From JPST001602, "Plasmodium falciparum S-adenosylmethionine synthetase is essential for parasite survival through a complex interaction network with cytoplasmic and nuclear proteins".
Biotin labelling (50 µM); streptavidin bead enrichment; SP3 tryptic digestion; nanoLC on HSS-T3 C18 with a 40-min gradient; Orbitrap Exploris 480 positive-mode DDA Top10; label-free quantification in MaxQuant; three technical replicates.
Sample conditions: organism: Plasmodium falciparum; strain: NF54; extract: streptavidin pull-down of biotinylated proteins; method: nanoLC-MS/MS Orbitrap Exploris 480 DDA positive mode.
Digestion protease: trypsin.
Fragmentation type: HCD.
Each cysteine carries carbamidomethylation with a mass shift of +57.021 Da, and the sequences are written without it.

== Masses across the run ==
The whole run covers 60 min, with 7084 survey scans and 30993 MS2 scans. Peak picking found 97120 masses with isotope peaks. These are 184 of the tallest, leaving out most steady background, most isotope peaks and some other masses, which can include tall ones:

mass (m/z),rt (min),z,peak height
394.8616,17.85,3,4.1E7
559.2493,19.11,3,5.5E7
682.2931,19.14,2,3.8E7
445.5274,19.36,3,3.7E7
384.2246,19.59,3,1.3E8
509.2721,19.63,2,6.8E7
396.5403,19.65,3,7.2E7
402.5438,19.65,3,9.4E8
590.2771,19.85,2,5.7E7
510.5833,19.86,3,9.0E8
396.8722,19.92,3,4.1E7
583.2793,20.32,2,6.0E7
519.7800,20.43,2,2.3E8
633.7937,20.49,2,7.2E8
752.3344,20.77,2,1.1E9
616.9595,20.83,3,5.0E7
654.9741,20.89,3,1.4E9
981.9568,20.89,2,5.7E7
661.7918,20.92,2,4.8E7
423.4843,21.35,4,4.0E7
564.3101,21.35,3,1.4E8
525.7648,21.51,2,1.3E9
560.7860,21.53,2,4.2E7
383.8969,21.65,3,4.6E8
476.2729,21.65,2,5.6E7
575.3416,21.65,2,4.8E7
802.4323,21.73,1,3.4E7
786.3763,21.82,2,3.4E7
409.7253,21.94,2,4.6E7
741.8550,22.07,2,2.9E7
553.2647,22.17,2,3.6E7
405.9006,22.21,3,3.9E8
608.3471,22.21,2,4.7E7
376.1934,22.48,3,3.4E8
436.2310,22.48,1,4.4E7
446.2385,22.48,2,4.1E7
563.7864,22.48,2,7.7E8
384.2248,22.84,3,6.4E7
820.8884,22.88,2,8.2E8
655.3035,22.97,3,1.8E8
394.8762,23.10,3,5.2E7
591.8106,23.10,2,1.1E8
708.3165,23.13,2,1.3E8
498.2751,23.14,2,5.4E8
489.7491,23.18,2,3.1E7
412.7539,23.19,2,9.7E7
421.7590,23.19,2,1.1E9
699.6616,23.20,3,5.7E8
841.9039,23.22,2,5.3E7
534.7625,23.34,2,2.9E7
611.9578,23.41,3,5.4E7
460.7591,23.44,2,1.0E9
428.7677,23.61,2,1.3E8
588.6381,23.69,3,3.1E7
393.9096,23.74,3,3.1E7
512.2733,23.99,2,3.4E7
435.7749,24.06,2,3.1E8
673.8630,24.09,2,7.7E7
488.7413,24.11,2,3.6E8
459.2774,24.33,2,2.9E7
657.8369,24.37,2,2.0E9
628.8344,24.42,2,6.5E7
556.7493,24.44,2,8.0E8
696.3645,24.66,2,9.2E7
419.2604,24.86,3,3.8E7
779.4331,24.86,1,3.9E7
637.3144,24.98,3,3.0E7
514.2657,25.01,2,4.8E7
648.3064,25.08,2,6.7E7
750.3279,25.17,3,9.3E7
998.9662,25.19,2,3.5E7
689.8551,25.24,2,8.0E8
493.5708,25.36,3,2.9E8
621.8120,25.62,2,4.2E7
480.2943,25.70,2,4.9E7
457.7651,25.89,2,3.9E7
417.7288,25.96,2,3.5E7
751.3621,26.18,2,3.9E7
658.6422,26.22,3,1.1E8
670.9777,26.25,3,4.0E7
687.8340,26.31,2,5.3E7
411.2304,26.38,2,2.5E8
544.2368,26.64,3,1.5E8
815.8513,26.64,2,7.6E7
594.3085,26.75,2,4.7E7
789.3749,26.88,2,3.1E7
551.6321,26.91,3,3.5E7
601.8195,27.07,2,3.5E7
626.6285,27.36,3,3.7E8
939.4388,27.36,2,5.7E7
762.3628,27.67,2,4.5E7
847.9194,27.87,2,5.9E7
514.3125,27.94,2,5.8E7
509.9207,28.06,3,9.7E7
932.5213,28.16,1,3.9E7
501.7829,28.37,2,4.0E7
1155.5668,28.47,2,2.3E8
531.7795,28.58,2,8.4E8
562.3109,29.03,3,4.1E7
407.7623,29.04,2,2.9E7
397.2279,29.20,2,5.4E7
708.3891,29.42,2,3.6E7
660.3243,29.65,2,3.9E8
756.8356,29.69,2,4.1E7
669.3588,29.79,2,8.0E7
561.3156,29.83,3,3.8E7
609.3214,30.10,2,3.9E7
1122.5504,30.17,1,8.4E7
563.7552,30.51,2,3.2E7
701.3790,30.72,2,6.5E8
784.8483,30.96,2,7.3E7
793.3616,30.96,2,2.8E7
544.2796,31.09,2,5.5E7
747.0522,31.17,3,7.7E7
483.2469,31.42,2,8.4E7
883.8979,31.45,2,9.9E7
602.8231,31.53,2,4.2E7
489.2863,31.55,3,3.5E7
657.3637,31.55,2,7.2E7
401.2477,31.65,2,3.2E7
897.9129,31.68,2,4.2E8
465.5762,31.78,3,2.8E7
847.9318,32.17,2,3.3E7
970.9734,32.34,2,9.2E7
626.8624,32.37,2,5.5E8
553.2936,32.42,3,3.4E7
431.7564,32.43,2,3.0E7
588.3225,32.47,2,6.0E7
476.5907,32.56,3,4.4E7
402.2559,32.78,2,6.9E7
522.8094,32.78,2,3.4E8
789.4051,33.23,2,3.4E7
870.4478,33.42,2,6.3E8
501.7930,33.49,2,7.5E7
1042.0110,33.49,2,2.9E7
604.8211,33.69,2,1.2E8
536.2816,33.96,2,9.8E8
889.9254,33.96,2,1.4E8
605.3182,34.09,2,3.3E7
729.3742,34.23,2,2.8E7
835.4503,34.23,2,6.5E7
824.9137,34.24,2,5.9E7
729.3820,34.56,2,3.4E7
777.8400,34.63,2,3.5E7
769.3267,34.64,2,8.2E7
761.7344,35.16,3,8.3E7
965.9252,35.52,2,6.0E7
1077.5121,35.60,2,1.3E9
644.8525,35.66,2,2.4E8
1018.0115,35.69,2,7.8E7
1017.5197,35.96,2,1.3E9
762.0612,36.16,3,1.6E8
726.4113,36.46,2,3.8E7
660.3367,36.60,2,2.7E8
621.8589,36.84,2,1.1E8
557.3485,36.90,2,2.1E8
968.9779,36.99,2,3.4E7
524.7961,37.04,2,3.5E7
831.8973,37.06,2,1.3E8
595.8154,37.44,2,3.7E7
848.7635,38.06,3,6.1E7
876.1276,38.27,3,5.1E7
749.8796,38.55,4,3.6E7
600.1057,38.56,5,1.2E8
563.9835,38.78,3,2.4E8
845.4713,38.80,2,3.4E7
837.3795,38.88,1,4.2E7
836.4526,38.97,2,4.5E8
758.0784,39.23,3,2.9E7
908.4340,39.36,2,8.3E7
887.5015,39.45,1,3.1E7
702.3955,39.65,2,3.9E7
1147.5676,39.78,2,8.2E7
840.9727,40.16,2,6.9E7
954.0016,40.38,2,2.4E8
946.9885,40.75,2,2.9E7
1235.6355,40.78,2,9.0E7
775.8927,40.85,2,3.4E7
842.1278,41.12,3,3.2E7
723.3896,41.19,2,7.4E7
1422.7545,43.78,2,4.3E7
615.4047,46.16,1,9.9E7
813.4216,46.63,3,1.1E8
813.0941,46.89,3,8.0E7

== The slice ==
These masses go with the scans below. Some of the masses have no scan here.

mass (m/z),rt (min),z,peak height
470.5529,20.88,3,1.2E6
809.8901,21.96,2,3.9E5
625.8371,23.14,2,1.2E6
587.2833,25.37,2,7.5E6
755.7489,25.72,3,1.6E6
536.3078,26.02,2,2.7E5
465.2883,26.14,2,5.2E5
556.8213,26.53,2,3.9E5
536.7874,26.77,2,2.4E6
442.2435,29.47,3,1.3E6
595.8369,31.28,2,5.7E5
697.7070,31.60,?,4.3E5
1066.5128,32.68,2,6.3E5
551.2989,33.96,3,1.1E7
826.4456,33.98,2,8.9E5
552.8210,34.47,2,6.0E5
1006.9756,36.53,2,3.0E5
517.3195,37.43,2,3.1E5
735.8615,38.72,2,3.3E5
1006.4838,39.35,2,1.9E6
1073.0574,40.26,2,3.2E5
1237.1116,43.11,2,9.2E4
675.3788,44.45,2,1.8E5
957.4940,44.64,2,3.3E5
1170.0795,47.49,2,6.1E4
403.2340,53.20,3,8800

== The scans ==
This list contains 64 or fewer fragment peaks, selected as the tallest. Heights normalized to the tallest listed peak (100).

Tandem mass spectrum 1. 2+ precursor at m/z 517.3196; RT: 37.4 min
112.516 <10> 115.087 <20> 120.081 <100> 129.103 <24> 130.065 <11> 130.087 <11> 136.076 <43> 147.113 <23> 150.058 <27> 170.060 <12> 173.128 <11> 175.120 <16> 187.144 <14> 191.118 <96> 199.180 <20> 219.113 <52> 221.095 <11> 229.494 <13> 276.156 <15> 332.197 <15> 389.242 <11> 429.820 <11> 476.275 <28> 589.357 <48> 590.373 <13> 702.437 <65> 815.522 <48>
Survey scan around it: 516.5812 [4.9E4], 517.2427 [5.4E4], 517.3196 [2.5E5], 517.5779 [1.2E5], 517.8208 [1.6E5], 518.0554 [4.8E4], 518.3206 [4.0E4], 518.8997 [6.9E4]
Identified fragments: 120.081 immonium F; 129.103 y1-H2O; 130.087 y1-NH3; 147.113 y1; 191.118 a2; 219.113 b2; 276.156 y2; 332.197 b3; 389.242 y3; 476.275 y4; 589.357 y5; 702.437 y6; 815.522 y7
Top hit: AFILLSIEK, probability 99%

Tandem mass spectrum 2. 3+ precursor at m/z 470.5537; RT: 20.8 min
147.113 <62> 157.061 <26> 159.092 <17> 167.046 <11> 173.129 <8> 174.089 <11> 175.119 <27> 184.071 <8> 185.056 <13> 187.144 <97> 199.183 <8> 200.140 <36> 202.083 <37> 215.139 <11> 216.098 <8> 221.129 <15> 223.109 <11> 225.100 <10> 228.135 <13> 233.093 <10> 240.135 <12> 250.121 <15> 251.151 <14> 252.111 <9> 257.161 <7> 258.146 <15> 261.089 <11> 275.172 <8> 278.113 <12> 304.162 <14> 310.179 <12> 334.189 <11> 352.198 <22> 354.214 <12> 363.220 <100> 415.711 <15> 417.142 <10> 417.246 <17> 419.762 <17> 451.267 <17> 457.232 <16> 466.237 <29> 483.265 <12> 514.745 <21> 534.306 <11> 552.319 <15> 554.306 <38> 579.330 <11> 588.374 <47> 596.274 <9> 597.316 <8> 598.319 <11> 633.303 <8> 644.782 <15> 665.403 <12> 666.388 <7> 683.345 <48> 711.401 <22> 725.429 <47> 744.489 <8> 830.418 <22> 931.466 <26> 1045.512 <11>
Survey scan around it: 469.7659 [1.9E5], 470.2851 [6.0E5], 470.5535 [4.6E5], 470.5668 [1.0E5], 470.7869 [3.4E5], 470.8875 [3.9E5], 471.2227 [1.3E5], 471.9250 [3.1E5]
Identified fragments: 174.089 a2; 175.119 y1; 184.071 b2-H2O; 185.056 b2-NH3; 202.083 b2; 304.162 y2; 415.711 y6²⁺; 417.246 y3; 457.232 y7-H2O²⁺; 466.237 y7²⁺; 514.745 y8-NH3²⁺; 554.306 y4; 596.274 y9-NH3²⁺; 683.345 y5; 830.418 y6; 931.466 y7; 1045.512 y8
Top hit: SNYNTFEHIER, probability 99%
Probable second peptide in the scan: TLHSLLQK, charge 2, m/z 470.29; its peaks: 147.113 y1; 215.139 b2; 275.172 y2; 352.198 b3; 552.319 b5; 588.374 y5; 665.403 b6; 725.429 y6

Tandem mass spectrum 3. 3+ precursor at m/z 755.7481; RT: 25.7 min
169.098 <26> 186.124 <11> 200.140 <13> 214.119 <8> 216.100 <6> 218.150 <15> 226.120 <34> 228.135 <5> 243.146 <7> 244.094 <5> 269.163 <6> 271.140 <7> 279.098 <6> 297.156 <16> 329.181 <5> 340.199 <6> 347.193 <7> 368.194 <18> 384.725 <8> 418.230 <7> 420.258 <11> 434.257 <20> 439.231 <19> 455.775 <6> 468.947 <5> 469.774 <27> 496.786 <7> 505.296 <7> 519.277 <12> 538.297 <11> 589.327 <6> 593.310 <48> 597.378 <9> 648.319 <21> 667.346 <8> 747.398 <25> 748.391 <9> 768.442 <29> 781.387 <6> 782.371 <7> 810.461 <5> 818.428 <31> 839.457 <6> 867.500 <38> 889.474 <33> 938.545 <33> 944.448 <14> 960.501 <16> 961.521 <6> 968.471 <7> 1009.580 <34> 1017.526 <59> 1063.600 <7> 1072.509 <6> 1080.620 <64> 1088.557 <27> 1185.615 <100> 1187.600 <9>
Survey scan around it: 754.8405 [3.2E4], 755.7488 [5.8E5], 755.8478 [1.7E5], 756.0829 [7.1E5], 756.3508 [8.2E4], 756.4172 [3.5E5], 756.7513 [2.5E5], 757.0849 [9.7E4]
Identified fragments: 169.098 AP internal; 200.140 y2-H2O; 214.119 GGV internal; 218.150 y2; 226.120 PAG internal; 228.135 NI internal; 271.140 GGGV internal; 297.156 APAG internal; 329.181 y3-H2O; 347.193 y3; 368.194 PAGAA internal; 384.725 b8²⁺; 418.230 y4; 434.257 b9²⁺; 439.231 PAGAAA internal; 469.774 b10²⁺; 496.786 b11-NH3²⁺; 505.296 b11²⁺; 519.277 y5; 593.310 y13²⁺; 597.378 b5; 648.319 y6; 747.398 y7; 768.442 b8; 818.428 y8; 867.500 b9; 889.474 y9; 938.545 b10; 960.501 y10; 1009.580 b11; 1017.526 y11; 1063.600 b12-NH3; 1080.620 b12; 1088.557 y12; 1185.615 y13
Top hit: KLQNIGGGVAAAPAGAAAVETAEAK, probability 99%

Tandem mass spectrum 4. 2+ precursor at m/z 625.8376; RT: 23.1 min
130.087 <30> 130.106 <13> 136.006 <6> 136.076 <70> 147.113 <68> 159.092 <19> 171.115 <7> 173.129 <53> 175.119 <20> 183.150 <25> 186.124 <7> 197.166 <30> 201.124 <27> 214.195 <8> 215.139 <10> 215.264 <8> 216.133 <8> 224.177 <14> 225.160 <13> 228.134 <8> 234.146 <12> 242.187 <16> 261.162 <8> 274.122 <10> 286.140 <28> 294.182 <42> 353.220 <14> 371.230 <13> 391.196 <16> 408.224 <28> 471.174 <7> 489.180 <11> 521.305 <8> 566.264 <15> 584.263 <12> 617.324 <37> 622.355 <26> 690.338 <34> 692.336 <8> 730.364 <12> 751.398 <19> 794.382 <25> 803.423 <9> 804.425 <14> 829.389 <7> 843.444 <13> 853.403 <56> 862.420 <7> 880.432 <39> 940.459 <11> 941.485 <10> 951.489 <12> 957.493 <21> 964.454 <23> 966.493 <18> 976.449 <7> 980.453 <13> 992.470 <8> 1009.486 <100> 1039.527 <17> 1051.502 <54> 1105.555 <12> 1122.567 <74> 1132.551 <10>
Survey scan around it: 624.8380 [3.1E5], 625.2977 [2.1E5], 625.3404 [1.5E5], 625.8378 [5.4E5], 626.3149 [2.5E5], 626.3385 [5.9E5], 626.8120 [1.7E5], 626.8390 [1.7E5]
Identified fragments: 130.087 y1-NH3; 147.113 y1; 214.195 a2; 215.139 TL internal; 224.177 b2-H2O; 225.160 b2-NH3; 228.134 LN internal; 242.187 b2; 294.182 y2; 353.220 b3-H2O; 371.230 b3; 391.196 y3-NH3; 408.224 y3; 489.180 EEET internal; 521.305 y4; 617.324 p-NH3²⁺; 622.355 y5; 730.364 b6; 751.398 y6; 843.444 b7; 862.420 y7-H2O; 880.432 y7; 940.459 b8-NH3; 957.493 b8; 992.470 y8-NH3; 1009.486 y8; 1105.555 y9-NH3; 1122.567 y9
Top hit: KLEEETLNFK, probability 99%

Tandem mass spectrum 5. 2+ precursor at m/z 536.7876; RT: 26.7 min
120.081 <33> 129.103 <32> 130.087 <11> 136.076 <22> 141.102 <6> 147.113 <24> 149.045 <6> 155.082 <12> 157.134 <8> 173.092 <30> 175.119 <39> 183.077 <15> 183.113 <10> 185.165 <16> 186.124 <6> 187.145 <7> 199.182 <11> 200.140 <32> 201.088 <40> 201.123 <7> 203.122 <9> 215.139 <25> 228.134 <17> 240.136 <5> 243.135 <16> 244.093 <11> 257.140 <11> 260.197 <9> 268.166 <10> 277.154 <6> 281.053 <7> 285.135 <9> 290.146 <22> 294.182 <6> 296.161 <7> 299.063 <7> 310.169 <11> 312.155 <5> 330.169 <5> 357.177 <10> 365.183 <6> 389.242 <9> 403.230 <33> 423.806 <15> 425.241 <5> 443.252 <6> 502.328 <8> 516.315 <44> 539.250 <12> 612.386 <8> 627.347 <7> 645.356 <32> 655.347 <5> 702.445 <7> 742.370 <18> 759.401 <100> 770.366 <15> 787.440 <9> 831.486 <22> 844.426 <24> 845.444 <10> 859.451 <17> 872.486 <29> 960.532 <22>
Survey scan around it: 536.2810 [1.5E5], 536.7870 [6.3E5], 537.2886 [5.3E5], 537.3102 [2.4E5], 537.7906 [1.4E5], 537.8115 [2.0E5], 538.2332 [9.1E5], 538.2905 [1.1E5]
Identified fragments: 173.092 a2; 175.119 y1; 183.077 b2-H2O; 200.140 IN-CO internal; 201.088 b2; 228.134 IN internal; 244.093 NE internal; 290.146 y2; 296.161 b3-H2O; 357.177 INE internal; 403.230 y3; 516.315 y4; 539.250 b5-H2O; 627.347 y5-H2O; 645.356 y5; 742.370 y6-NH3; 759.401 y6; 872.486 y7
Top hit: EAINELIDR, probability 99%
Probable second peptide in the scan: IEESILIEK, charge 2, m/z 537.31; its peaks: 147.113 y1; 243.135 b2; 389.242 y3; 702.445 y6; 831.486 y7; 960.532 y8

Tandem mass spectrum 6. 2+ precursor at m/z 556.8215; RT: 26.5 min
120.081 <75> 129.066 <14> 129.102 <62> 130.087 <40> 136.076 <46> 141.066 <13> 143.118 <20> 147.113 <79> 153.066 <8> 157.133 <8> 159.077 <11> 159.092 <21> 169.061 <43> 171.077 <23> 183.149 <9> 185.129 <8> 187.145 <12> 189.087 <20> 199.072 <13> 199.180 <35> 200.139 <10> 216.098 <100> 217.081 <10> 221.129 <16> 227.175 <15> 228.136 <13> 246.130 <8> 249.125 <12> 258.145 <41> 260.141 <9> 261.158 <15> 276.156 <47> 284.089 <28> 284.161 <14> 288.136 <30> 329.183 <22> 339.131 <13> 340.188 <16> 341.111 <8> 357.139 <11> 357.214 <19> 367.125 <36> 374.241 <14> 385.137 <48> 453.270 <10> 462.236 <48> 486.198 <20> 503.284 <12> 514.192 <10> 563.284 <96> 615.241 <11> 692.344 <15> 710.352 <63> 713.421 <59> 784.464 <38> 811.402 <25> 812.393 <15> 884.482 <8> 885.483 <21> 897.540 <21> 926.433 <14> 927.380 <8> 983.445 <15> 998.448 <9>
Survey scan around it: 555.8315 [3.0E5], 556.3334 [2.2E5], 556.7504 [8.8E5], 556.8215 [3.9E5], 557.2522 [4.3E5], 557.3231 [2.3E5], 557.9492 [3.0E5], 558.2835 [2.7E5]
Identified fragments: 129.102 y1-H2O; 130.087 y1-NH3; 147.113 y1; 199.072 b2-NH3; 216.098 b2; 261.158 y2; 329.183 b3; 340.188 PIE internal; 357.214 y6²⁺; 374.241 y3; 453.270 PIEL internal; 503.284 y4; 713.421 y6; 784.464 y7; 897.540 y8
Top hit: TNIAPIELNK, probability 99%
Probable second peptide in the scan: EGDTFTWEK, charge 2, m/z 556.75; its peaks: 276.156 y2; 462.236 y3; 563.284 y4; 710.352 y5; 811.402 y6; 926.433 y7; 983.445 y8

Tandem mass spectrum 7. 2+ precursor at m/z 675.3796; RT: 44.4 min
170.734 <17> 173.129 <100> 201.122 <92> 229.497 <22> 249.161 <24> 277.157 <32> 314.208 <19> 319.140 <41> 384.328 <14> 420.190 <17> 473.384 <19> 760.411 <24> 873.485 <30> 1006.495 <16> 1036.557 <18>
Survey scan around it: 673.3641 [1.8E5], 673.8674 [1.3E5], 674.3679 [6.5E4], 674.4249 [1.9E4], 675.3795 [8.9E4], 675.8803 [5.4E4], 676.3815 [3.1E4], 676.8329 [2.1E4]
Identified fragments: 173.129 a2; 201.122 b2; 249.161 LY-CO internal; 277.157 LY internal; 314.208 b3; 319.140 y2; 420.190 y3; 760.411 y6; 873.485 y7; 1036.557 y8
Top hit: SILYLLNLTHY, probability 99%

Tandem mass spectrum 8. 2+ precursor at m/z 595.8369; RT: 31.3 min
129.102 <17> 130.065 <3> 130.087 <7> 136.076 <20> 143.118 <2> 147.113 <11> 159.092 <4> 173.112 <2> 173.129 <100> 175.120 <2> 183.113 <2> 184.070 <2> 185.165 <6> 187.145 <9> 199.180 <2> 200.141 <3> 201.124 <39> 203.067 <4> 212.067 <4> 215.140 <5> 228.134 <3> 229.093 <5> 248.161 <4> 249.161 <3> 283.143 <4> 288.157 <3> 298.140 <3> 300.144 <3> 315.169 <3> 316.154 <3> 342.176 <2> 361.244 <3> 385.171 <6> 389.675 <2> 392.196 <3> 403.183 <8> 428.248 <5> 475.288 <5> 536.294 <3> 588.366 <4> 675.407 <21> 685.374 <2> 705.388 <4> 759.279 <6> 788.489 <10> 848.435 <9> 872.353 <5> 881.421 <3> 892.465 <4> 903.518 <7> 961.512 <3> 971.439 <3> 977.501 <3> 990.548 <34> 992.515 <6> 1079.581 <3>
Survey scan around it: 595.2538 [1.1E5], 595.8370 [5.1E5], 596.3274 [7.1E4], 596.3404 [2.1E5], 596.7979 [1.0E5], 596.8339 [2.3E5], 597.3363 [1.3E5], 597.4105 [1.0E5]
Identified fragments: 129.102 y1-H2O; 130.087 y1-NH3; 147.113 y1; 173.129 a2; 183.113 b2-H2O; 187.145 LT-CO internal; 200.141 LN-CO internal; 201.124 b2; 203.067 SD internal; 215.140 LT internal; 228.134 LN internal; 248.161 y2; 288.157 b3; 315.169 SLN internal; 361.244 y3; 385.171 b4-H2O; 403.183 b4; 428.248 ISLN internal; 475.288 y4; 675.407 y6; 788.489 y7; 903.518 y8; 990.548 y9
Top hit: SLSDISLNLTK, probability 99%

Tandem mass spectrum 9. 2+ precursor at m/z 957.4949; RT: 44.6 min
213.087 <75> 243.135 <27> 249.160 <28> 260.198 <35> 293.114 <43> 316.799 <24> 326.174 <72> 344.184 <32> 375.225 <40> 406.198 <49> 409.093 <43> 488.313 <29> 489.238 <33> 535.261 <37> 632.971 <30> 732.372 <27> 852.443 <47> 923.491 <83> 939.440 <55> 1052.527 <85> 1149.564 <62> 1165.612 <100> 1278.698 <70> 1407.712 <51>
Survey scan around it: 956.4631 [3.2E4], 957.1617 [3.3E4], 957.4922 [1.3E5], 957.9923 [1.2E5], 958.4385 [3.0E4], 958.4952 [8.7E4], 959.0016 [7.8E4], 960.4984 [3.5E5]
Identified fragments: 213.087 b2-H2O; 243.135 EL internal; 260.198 y2; 293.114 YE internal; 326.174 b3-H2O; 344.184 b3; 375.225 y3; 406.198 LYE internal; 488.313 y4; 489.238 b4-H2O; 852.443 y7; 923.491 y8; 1052.527 y9; 1149.564 b10; 1165.612 y10; 1278.698 y11
Top hit: ETLYELIEASNYLDIK, probability 99%

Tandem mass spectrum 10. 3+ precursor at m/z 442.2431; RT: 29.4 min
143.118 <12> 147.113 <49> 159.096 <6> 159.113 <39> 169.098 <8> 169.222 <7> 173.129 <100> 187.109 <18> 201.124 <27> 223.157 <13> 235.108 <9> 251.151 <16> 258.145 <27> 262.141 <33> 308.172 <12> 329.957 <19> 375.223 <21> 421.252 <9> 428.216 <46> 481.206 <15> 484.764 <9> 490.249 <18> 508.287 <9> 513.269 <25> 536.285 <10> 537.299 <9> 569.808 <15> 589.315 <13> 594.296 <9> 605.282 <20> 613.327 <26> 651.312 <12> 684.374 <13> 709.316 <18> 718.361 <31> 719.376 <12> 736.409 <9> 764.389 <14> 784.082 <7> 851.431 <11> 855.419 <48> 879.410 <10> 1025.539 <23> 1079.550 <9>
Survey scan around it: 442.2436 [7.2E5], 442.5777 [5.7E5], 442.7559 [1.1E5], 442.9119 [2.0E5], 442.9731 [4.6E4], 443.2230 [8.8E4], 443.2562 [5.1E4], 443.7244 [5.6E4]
Identified fragments: 147.113 y1; 159.113 a2; 169.098 b2-H2O; 173.129 SI-CO internal; 187.109 b2; 201.124 SI internal; 223.157 IH-CO internal; 251.151 IH internal; 258.145 SIG internal; 262.141 y2; 308.172 GIH internal; 375.223 y3; 428.216 y7²⁺; 481.206 HIDD internal; 484.764 y8²⁺; 490.249 y4; 513.269 y9²⁺; 569.808 y10²⁺; 605.282 y5; 613.327 y11²⁺; 718.361 y6; 855.419 y7; 1025.539 y9
Top hit: VSIGIHIDDIDK, probability 99%

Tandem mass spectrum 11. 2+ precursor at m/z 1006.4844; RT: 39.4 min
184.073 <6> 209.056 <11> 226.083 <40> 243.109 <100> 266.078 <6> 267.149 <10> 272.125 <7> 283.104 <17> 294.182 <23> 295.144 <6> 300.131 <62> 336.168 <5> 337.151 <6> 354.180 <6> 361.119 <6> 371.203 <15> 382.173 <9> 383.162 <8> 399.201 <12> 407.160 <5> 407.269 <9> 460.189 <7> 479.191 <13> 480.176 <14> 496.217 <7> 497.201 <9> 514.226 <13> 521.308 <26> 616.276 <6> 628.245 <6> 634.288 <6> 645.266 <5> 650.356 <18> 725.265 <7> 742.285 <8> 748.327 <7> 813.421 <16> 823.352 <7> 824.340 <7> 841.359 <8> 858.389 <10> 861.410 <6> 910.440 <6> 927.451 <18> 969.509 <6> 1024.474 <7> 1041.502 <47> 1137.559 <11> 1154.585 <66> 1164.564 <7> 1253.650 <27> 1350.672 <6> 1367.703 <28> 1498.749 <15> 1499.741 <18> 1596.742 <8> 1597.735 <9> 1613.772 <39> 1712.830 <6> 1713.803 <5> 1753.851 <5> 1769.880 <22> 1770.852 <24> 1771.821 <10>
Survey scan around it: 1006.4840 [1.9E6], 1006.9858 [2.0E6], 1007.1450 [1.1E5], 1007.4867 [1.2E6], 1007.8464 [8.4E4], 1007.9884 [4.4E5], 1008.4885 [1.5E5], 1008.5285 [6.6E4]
Identified fragments: 226.083 b2-NH3; 243.109 b2; 272.125 GVD internal; 283.104 b3-NH3; 294.182 y2; 300.131 b3; 361.119 DMN internal; 371.203 a4; 382.173 b4-NH3; 399.201 b4; 407.160 NYE internal; 407.269 y3; 460.189 VDMN internal; 496.217 b5-H2O; 497.201 b5-NH3; 514.226 b5; 521.308 y4; 628.245 b6-NH3; 645.266 b6; 650.356 y5; 742.285 b7-NH3; 813.421 y6; 841.359 b8-NH3; 858.389 b8; 910.440 y7-NH3; 927.451 y7; 1024.474 y8-NH3; 1041.502 y8; 1137.559 y9-NH3; 1154.585 y9; 1253.650 y10; 1350.672 y11-NH3; 1367.703 y11; 1498.749 y12; 1499.741 y12 isotope; 1596.742 y13-NH3; 1597.735 y13-NH3 isotope; 1613.772 y13; 1712.830 y14; 1769.880 y15
Top hit: NQGVDMNVLNNYENLFK, probability 99%

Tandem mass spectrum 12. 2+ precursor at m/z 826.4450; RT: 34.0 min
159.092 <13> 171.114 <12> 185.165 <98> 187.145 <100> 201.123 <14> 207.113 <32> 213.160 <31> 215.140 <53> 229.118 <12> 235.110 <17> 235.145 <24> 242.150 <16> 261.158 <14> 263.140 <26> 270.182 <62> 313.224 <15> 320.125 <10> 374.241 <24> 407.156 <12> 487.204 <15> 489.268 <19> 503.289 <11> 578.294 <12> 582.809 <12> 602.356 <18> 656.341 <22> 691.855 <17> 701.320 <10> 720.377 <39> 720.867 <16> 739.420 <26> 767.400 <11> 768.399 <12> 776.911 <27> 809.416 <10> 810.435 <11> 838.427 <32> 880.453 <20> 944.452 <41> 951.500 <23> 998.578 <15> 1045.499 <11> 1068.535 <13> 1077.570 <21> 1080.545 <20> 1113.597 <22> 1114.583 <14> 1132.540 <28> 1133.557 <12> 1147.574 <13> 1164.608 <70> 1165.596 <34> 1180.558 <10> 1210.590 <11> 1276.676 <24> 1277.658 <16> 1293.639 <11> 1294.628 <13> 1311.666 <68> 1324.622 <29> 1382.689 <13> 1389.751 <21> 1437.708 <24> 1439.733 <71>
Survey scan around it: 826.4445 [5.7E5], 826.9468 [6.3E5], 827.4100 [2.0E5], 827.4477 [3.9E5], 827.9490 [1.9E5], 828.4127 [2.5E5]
Identified fragments: 235.145 a2; 263.140 b2; 998.578 y8; 1113.597 y9; 1276.676 y10; 1389.751 y11
Top hit: YVIYDNNLLQLQR, probability 90%

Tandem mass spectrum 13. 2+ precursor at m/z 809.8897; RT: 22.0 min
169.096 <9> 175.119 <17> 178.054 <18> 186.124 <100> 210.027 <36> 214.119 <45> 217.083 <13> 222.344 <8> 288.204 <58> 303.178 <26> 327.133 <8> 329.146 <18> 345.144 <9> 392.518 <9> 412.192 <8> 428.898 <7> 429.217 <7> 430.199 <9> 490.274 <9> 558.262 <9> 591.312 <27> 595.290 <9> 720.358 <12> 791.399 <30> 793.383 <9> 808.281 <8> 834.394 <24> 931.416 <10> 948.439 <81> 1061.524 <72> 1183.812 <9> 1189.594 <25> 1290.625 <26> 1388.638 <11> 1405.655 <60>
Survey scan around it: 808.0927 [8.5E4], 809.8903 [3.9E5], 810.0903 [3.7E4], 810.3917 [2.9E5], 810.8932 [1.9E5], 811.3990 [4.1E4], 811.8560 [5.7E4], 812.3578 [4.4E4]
Identified fragments: 175.119 y1; 186.124 a2; 214.119 b2; 217.083 DT internal; 288.204 y2; 329.146 b3; 430.199 b4; 558.262 b5; 591.312 y5; 595.290 y10²⁺; 720.358 y6; 834.394 y7; 931.416 y8-NH3; 948.439 y8; 1061.524 y9; 1189.594 y10; 1290.625 y11; 1388.638 y12-NH3; 1405.655 y12
Top hit: NVDTQINNETSDLR, probability 99%

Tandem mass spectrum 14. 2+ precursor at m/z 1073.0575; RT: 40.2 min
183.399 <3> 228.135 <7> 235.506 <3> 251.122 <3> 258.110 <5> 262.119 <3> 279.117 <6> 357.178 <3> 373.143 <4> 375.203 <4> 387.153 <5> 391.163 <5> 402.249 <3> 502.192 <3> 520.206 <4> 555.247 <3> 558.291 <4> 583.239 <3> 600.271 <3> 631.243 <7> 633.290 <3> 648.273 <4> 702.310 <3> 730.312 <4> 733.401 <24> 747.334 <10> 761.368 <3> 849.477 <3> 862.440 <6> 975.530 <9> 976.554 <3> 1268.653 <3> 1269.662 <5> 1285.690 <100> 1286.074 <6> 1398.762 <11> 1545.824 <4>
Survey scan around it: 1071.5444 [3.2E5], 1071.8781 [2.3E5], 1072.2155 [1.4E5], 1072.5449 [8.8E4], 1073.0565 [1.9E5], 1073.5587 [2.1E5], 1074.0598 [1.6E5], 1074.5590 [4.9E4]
Identified fragments: 228.135 b2; 258.110 QE internal; 262.119 NF internal; 357.178 b3; 375.203 NFI internal; 387.153 QEE internal; 391.163 ENF internal; 402.249 y4; 520.206 EENF internal; 583.239 b5-NH3; 600.271 b5; 730.312 b6-NH3; 733.401 y7; 747.334 b6; 862.440 y8; 975.530 y9; 1268.653 y12-NH3; 1269.662 y12-NH3 isotope; 1285.690 y12; 1398.762 y13; 1545.824 y14
Top hit: VQEENFIPNVIEPSFGIGR, probability 99%

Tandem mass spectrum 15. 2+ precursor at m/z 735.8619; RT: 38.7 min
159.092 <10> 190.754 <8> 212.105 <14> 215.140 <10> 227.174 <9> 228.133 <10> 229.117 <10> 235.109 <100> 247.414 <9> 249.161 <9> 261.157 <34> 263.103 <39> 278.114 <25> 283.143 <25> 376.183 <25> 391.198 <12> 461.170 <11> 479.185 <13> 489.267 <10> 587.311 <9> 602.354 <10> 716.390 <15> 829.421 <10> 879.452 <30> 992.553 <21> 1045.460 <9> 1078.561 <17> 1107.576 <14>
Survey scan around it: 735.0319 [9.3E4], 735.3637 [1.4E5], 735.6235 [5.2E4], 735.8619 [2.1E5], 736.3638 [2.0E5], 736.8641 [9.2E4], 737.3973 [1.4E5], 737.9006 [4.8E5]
Identified fragments: 227.174 LI internal; 228.133 NL internal; 229.117 DI internal; 235.109 a2; 261.157 y2; 263.103 b2; 278.114 YN internal; 376.183 y3; 391.198 IYN internal; 461.170 b4-H2O; 479.185 b4; 489.267 y4; 602.354 y5; 716.390 y6; 879.452 y7; 992.553 y8; 1107.576 y9
Top hit: DFTDIYNLIDNK, probability 99%

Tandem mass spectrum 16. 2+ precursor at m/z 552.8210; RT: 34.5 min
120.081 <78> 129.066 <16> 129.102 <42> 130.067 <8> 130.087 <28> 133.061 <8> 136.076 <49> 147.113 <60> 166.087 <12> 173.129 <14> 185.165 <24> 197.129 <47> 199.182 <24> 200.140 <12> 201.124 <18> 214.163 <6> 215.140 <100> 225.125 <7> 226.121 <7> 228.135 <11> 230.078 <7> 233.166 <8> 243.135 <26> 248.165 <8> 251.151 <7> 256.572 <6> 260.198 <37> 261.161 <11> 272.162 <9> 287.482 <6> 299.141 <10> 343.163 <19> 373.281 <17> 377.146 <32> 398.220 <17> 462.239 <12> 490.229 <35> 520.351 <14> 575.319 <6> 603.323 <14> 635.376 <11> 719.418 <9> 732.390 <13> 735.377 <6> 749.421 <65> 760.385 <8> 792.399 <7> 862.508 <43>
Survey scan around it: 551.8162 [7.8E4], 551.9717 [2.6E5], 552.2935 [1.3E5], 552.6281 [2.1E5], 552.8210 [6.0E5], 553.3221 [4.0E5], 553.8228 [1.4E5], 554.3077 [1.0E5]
Identified fragments: 120.081 immonium F; 129.102 y1-H2O; 130.087 y1-NH3; 147.113 y1; 200.140 IN-CO internal; 215.140 a2; 225.125 b2-H2O; 228.135 IN internal; 230.078 ND internal; 233.166 FI-CO internal; 243.135 b2; 260.198 y2; 261.161 FI internal; 343.163 IND internal; 373.281 y3; 377.146 NDF internal; 490.229 INDF internal; 520.351 y4; 635.376 y5; 732.390 y6-NH3; 749.421 y6; 862.508 y7
Top hit: EIINDFIIK, probability 99%

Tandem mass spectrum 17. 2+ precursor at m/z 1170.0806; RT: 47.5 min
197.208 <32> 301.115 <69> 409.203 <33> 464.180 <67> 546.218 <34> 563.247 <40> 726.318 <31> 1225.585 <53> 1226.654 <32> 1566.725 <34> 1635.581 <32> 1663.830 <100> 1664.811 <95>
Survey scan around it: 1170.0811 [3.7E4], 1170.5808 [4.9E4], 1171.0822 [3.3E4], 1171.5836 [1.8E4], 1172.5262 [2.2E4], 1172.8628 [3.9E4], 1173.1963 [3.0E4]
Identified fragments: 301.115 b3; 409.203 y3; 464.180 b4; 546.218 b5-NH3; 563.247 b5; 726.318 y5; 1225.585 y10; 1663.830 y14
Top hit: DGQYVLPNNIGDITIWMFDK, probability 90%

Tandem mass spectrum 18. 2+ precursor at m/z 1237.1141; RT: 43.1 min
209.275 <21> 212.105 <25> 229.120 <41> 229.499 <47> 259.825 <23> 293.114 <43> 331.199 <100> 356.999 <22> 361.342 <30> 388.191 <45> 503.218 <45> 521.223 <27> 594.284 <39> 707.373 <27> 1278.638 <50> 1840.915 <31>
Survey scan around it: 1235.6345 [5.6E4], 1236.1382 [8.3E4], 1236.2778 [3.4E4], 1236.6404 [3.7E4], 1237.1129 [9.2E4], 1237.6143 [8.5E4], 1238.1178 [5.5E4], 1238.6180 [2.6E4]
Identified fragments: 229.120 LD internal; 293.114 b2; 331.199 y3; 388.191 b3-H2O; 503.218 b4-H2O; 521.223 b4
Top hit: EYLDIFNTSIDFDIQTQVPSK, probability 60%

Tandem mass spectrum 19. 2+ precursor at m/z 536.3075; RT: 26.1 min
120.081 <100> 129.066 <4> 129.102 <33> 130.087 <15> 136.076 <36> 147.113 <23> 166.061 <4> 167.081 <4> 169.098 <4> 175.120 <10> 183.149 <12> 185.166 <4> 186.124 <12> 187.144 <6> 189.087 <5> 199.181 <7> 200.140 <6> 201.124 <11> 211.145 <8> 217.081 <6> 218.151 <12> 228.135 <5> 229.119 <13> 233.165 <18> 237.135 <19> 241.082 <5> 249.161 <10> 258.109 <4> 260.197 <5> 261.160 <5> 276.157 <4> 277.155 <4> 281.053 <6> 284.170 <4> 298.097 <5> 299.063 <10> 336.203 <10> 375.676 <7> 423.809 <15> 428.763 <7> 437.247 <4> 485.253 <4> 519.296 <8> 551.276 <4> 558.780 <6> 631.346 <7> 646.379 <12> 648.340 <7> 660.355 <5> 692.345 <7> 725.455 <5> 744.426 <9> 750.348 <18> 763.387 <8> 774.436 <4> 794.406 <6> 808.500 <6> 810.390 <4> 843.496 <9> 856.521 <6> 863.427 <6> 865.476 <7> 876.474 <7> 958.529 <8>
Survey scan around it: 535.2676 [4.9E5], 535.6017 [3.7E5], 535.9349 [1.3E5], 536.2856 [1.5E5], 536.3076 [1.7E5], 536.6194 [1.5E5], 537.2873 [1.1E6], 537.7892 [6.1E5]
Identified fragments: 129.102 y1-H2O; 130.087 y1-NH3; 147.113 y1; 201.124 a2; 229.119 b2; 260.197 y2; 631.346 y5; 744.426 y6; 794.406 b7-H2O; 843.496 y7; 958.529 y8
Top hit: IDVLENQIK, probability 99%

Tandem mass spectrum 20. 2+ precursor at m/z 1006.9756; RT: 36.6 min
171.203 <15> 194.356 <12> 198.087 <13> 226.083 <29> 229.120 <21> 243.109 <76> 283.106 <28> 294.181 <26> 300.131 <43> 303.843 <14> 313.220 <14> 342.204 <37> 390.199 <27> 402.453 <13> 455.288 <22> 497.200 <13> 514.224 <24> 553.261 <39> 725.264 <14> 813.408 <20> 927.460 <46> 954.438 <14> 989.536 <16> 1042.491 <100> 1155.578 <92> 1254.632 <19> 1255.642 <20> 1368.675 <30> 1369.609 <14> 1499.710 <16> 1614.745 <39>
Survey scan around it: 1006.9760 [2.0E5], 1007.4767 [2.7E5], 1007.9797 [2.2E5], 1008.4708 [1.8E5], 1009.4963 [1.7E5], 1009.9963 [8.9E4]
Against scan 11, the neutral mass is about 0.98 Da heavier. Shared peaks include scan 11's b2, b3, b5, y2, y6 and y7. Moved by the same mass: that scan's y8 to 1042.491, y9 to 1155.578, y10 to 1254.632, y11 to 1368.675, y12 to 1499.710.
Identified fragments: 226.083 b2-NH3; 229.120 LN[Deamidated] internal; 243.109 b2; 283.106 b3-NH3; 294.181 y2; 300.131 b3; 497.200 b5-NH3; 514.224 b5; 813.408 y6; 927.460 y7; 954.438 b9-NH3; 1042.491 y8; 1155.578 y9; 1254.632 y10; 1255.642 y10 isotope; 1368.675 y11; 1499.710 y12; 1614.745 y13
Top hit: NQGVDMNVLN[Deamidated]NYENLFK, probability 85%; alternatively NQGVDMNVLNN[Deamidated]YENLFK, probability 10%

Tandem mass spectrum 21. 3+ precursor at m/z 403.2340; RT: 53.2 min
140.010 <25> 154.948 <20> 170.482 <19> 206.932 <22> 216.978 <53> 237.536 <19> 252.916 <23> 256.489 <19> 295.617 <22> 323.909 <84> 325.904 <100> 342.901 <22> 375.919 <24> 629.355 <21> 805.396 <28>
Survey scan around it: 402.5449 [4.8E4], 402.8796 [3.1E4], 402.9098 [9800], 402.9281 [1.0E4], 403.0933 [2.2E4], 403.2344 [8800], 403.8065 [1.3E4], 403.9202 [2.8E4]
Identified fragments: nothing assigned
Top hit: unassigned

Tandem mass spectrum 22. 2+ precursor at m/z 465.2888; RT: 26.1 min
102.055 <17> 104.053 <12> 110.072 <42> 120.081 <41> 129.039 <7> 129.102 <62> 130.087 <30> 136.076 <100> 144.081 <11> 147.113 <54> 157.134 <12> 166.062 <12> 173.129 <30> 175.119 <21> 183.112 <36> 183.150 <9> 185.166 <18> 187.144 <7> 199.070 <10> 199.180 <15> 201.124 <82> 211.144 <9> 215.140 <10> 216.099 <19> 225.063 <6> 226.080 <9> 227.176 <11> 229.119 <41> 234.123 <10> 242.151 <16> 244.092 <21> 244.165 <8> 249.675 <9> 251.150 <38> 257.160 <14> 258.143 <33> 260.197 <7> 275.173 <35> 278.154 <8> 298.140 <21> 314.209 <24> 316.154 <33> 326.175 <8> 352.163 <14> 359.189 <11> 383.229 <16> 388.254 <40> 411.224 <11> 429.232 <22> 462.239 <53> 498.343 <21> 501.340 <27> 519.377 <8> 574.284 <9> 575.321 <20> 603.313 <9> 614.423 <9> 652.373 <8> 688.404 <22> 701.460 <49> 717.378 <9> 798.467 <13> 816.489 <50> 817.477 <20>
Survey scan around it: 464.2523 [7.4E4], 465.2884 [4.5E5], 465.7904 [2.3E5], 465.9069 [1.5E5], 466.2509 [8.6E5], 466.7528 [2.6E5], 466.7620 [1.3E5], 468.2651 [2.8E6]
Identified fragments: 129.102 y1-H2O; 130.087 y1-NH3; 147.113 y1; 201.124 a2; 229.119 b2; 257.160 y2-H2O; 258.143 y2-NH3; 275.173 y2; 298.140 b3-H2O; 314.209 SLI internal; 316.154 b3; 388.254 y3; 411.224 b4-H2O; 429.232 b4; 501.340 y4; 614.423 y5; 701.460 y6; 798.467 y7-H2O; 816.489 y7
Top hit: LDSLIIQK, probability 99%

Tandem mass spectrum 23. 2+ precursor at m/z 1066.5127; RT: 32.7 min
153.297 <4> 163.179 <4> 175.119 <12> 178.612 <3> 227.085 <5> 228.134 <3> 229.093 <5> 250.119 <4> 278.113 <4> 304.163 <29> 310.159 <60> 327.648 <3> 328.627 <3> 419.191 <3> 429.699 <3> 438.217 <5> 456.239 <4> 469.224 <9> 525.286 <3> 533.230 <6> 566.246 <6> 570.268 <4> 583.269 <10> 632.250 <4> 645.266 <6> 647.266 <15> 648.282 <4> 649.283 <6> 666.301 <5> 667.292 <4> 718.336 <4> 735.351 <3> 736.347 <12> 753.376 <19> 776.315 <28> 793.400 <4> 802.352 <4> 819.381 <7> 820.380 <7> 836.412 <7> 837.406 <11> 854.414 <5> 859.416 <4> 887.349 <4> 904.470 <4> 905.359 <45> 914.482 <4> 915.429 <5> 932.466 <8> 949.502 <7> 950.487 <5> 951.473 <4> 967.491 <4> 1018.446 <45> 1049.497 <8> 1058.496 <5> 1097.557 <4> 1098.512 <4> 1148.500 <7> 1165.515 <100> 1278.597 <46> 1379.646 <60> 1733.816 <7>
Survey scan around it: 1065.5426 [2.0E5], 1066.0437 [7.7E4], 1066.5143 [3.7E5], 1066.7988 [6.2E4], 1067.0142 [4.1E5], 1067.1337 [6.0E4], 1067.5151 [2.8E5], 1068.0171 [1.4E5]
Identified fragments: 175.119 y1; 228.134 IN internal; 229.093 NN internal; 304.163 y2; 419.191 y3; 469.224 NK[Biotin] internal; 533.230 y4; 570.268 NK[Biotin]T internal; 583.269 y9²⁺; 647.266 y5; 735.351 b5-H2O; 736.347 b5-NH3; 753.376 b5; 776.315 y6; 836.412 b6-H2O; 837.406 b6-NH3; 854.414 b6; 887.349 y7-H2O; 905.359 y7; 915.429 y13-H2O²⁺; 949.502 b7-H2O; 950.487 b7-NH3; 967.491 b7; 1018.446 y8; 1097.557 b8-NH3; 1148.500 y9-NH3; 1165.515 y9; 1278.597 y10; 1379.646 y11; 1733.816 y12
Top hit: GINNK[Biotin]TIFLEENNDER, probability 90%

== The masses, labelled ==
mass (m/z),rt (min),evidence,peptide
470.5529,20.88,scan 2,SNYNTFEHIER
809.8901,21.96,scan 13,NVDTQINNETSDLR
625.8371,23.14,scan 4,KLEEETLNFK
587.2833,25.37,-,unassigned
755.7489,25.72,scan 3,KLQNIGGGVAAAPAGAAAVETAEAK
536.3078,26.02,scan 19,IDVLENQIK
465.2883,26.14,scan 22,LDSLIIQK
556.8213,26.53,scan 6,TNIAPIELNK
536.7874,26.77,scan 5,EAINELIDR
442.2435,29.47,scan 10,VSIGIHIDDIDK
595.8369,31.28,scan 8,SLSDISLNLTK
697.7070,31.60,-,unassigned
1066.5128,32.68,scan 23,GINNK[Biotin]TIFLEENNDER
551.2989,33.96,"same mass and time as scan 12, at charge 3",YVIYDNNLLQLQR
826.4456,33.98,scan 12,YVIYDNNLLQLQR
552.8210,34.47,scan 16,EIINDFIIK
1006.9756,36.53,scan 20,NQGVDMNVLN[Deamidated]NYENLFK (site uncertain)
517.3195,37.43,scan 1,AFILLSIEK
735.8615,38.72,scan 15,DFTDIYNLIDNK
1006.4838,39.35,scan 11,NQGVDMNVLNNYENLFK
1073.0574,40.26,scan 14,VQEENFIPNVIEPSFGIGR
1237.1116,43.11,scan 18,EYLDIFNTSIDFDIQTQVPSK (uncertain)
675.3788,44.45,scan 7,SILYLLNLTHY
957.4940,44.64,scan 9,ETLYELIEASNYLDIK
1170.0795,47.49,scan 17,DGQYVLPNNIGDITIWMFDK
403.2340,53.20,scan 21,unassigned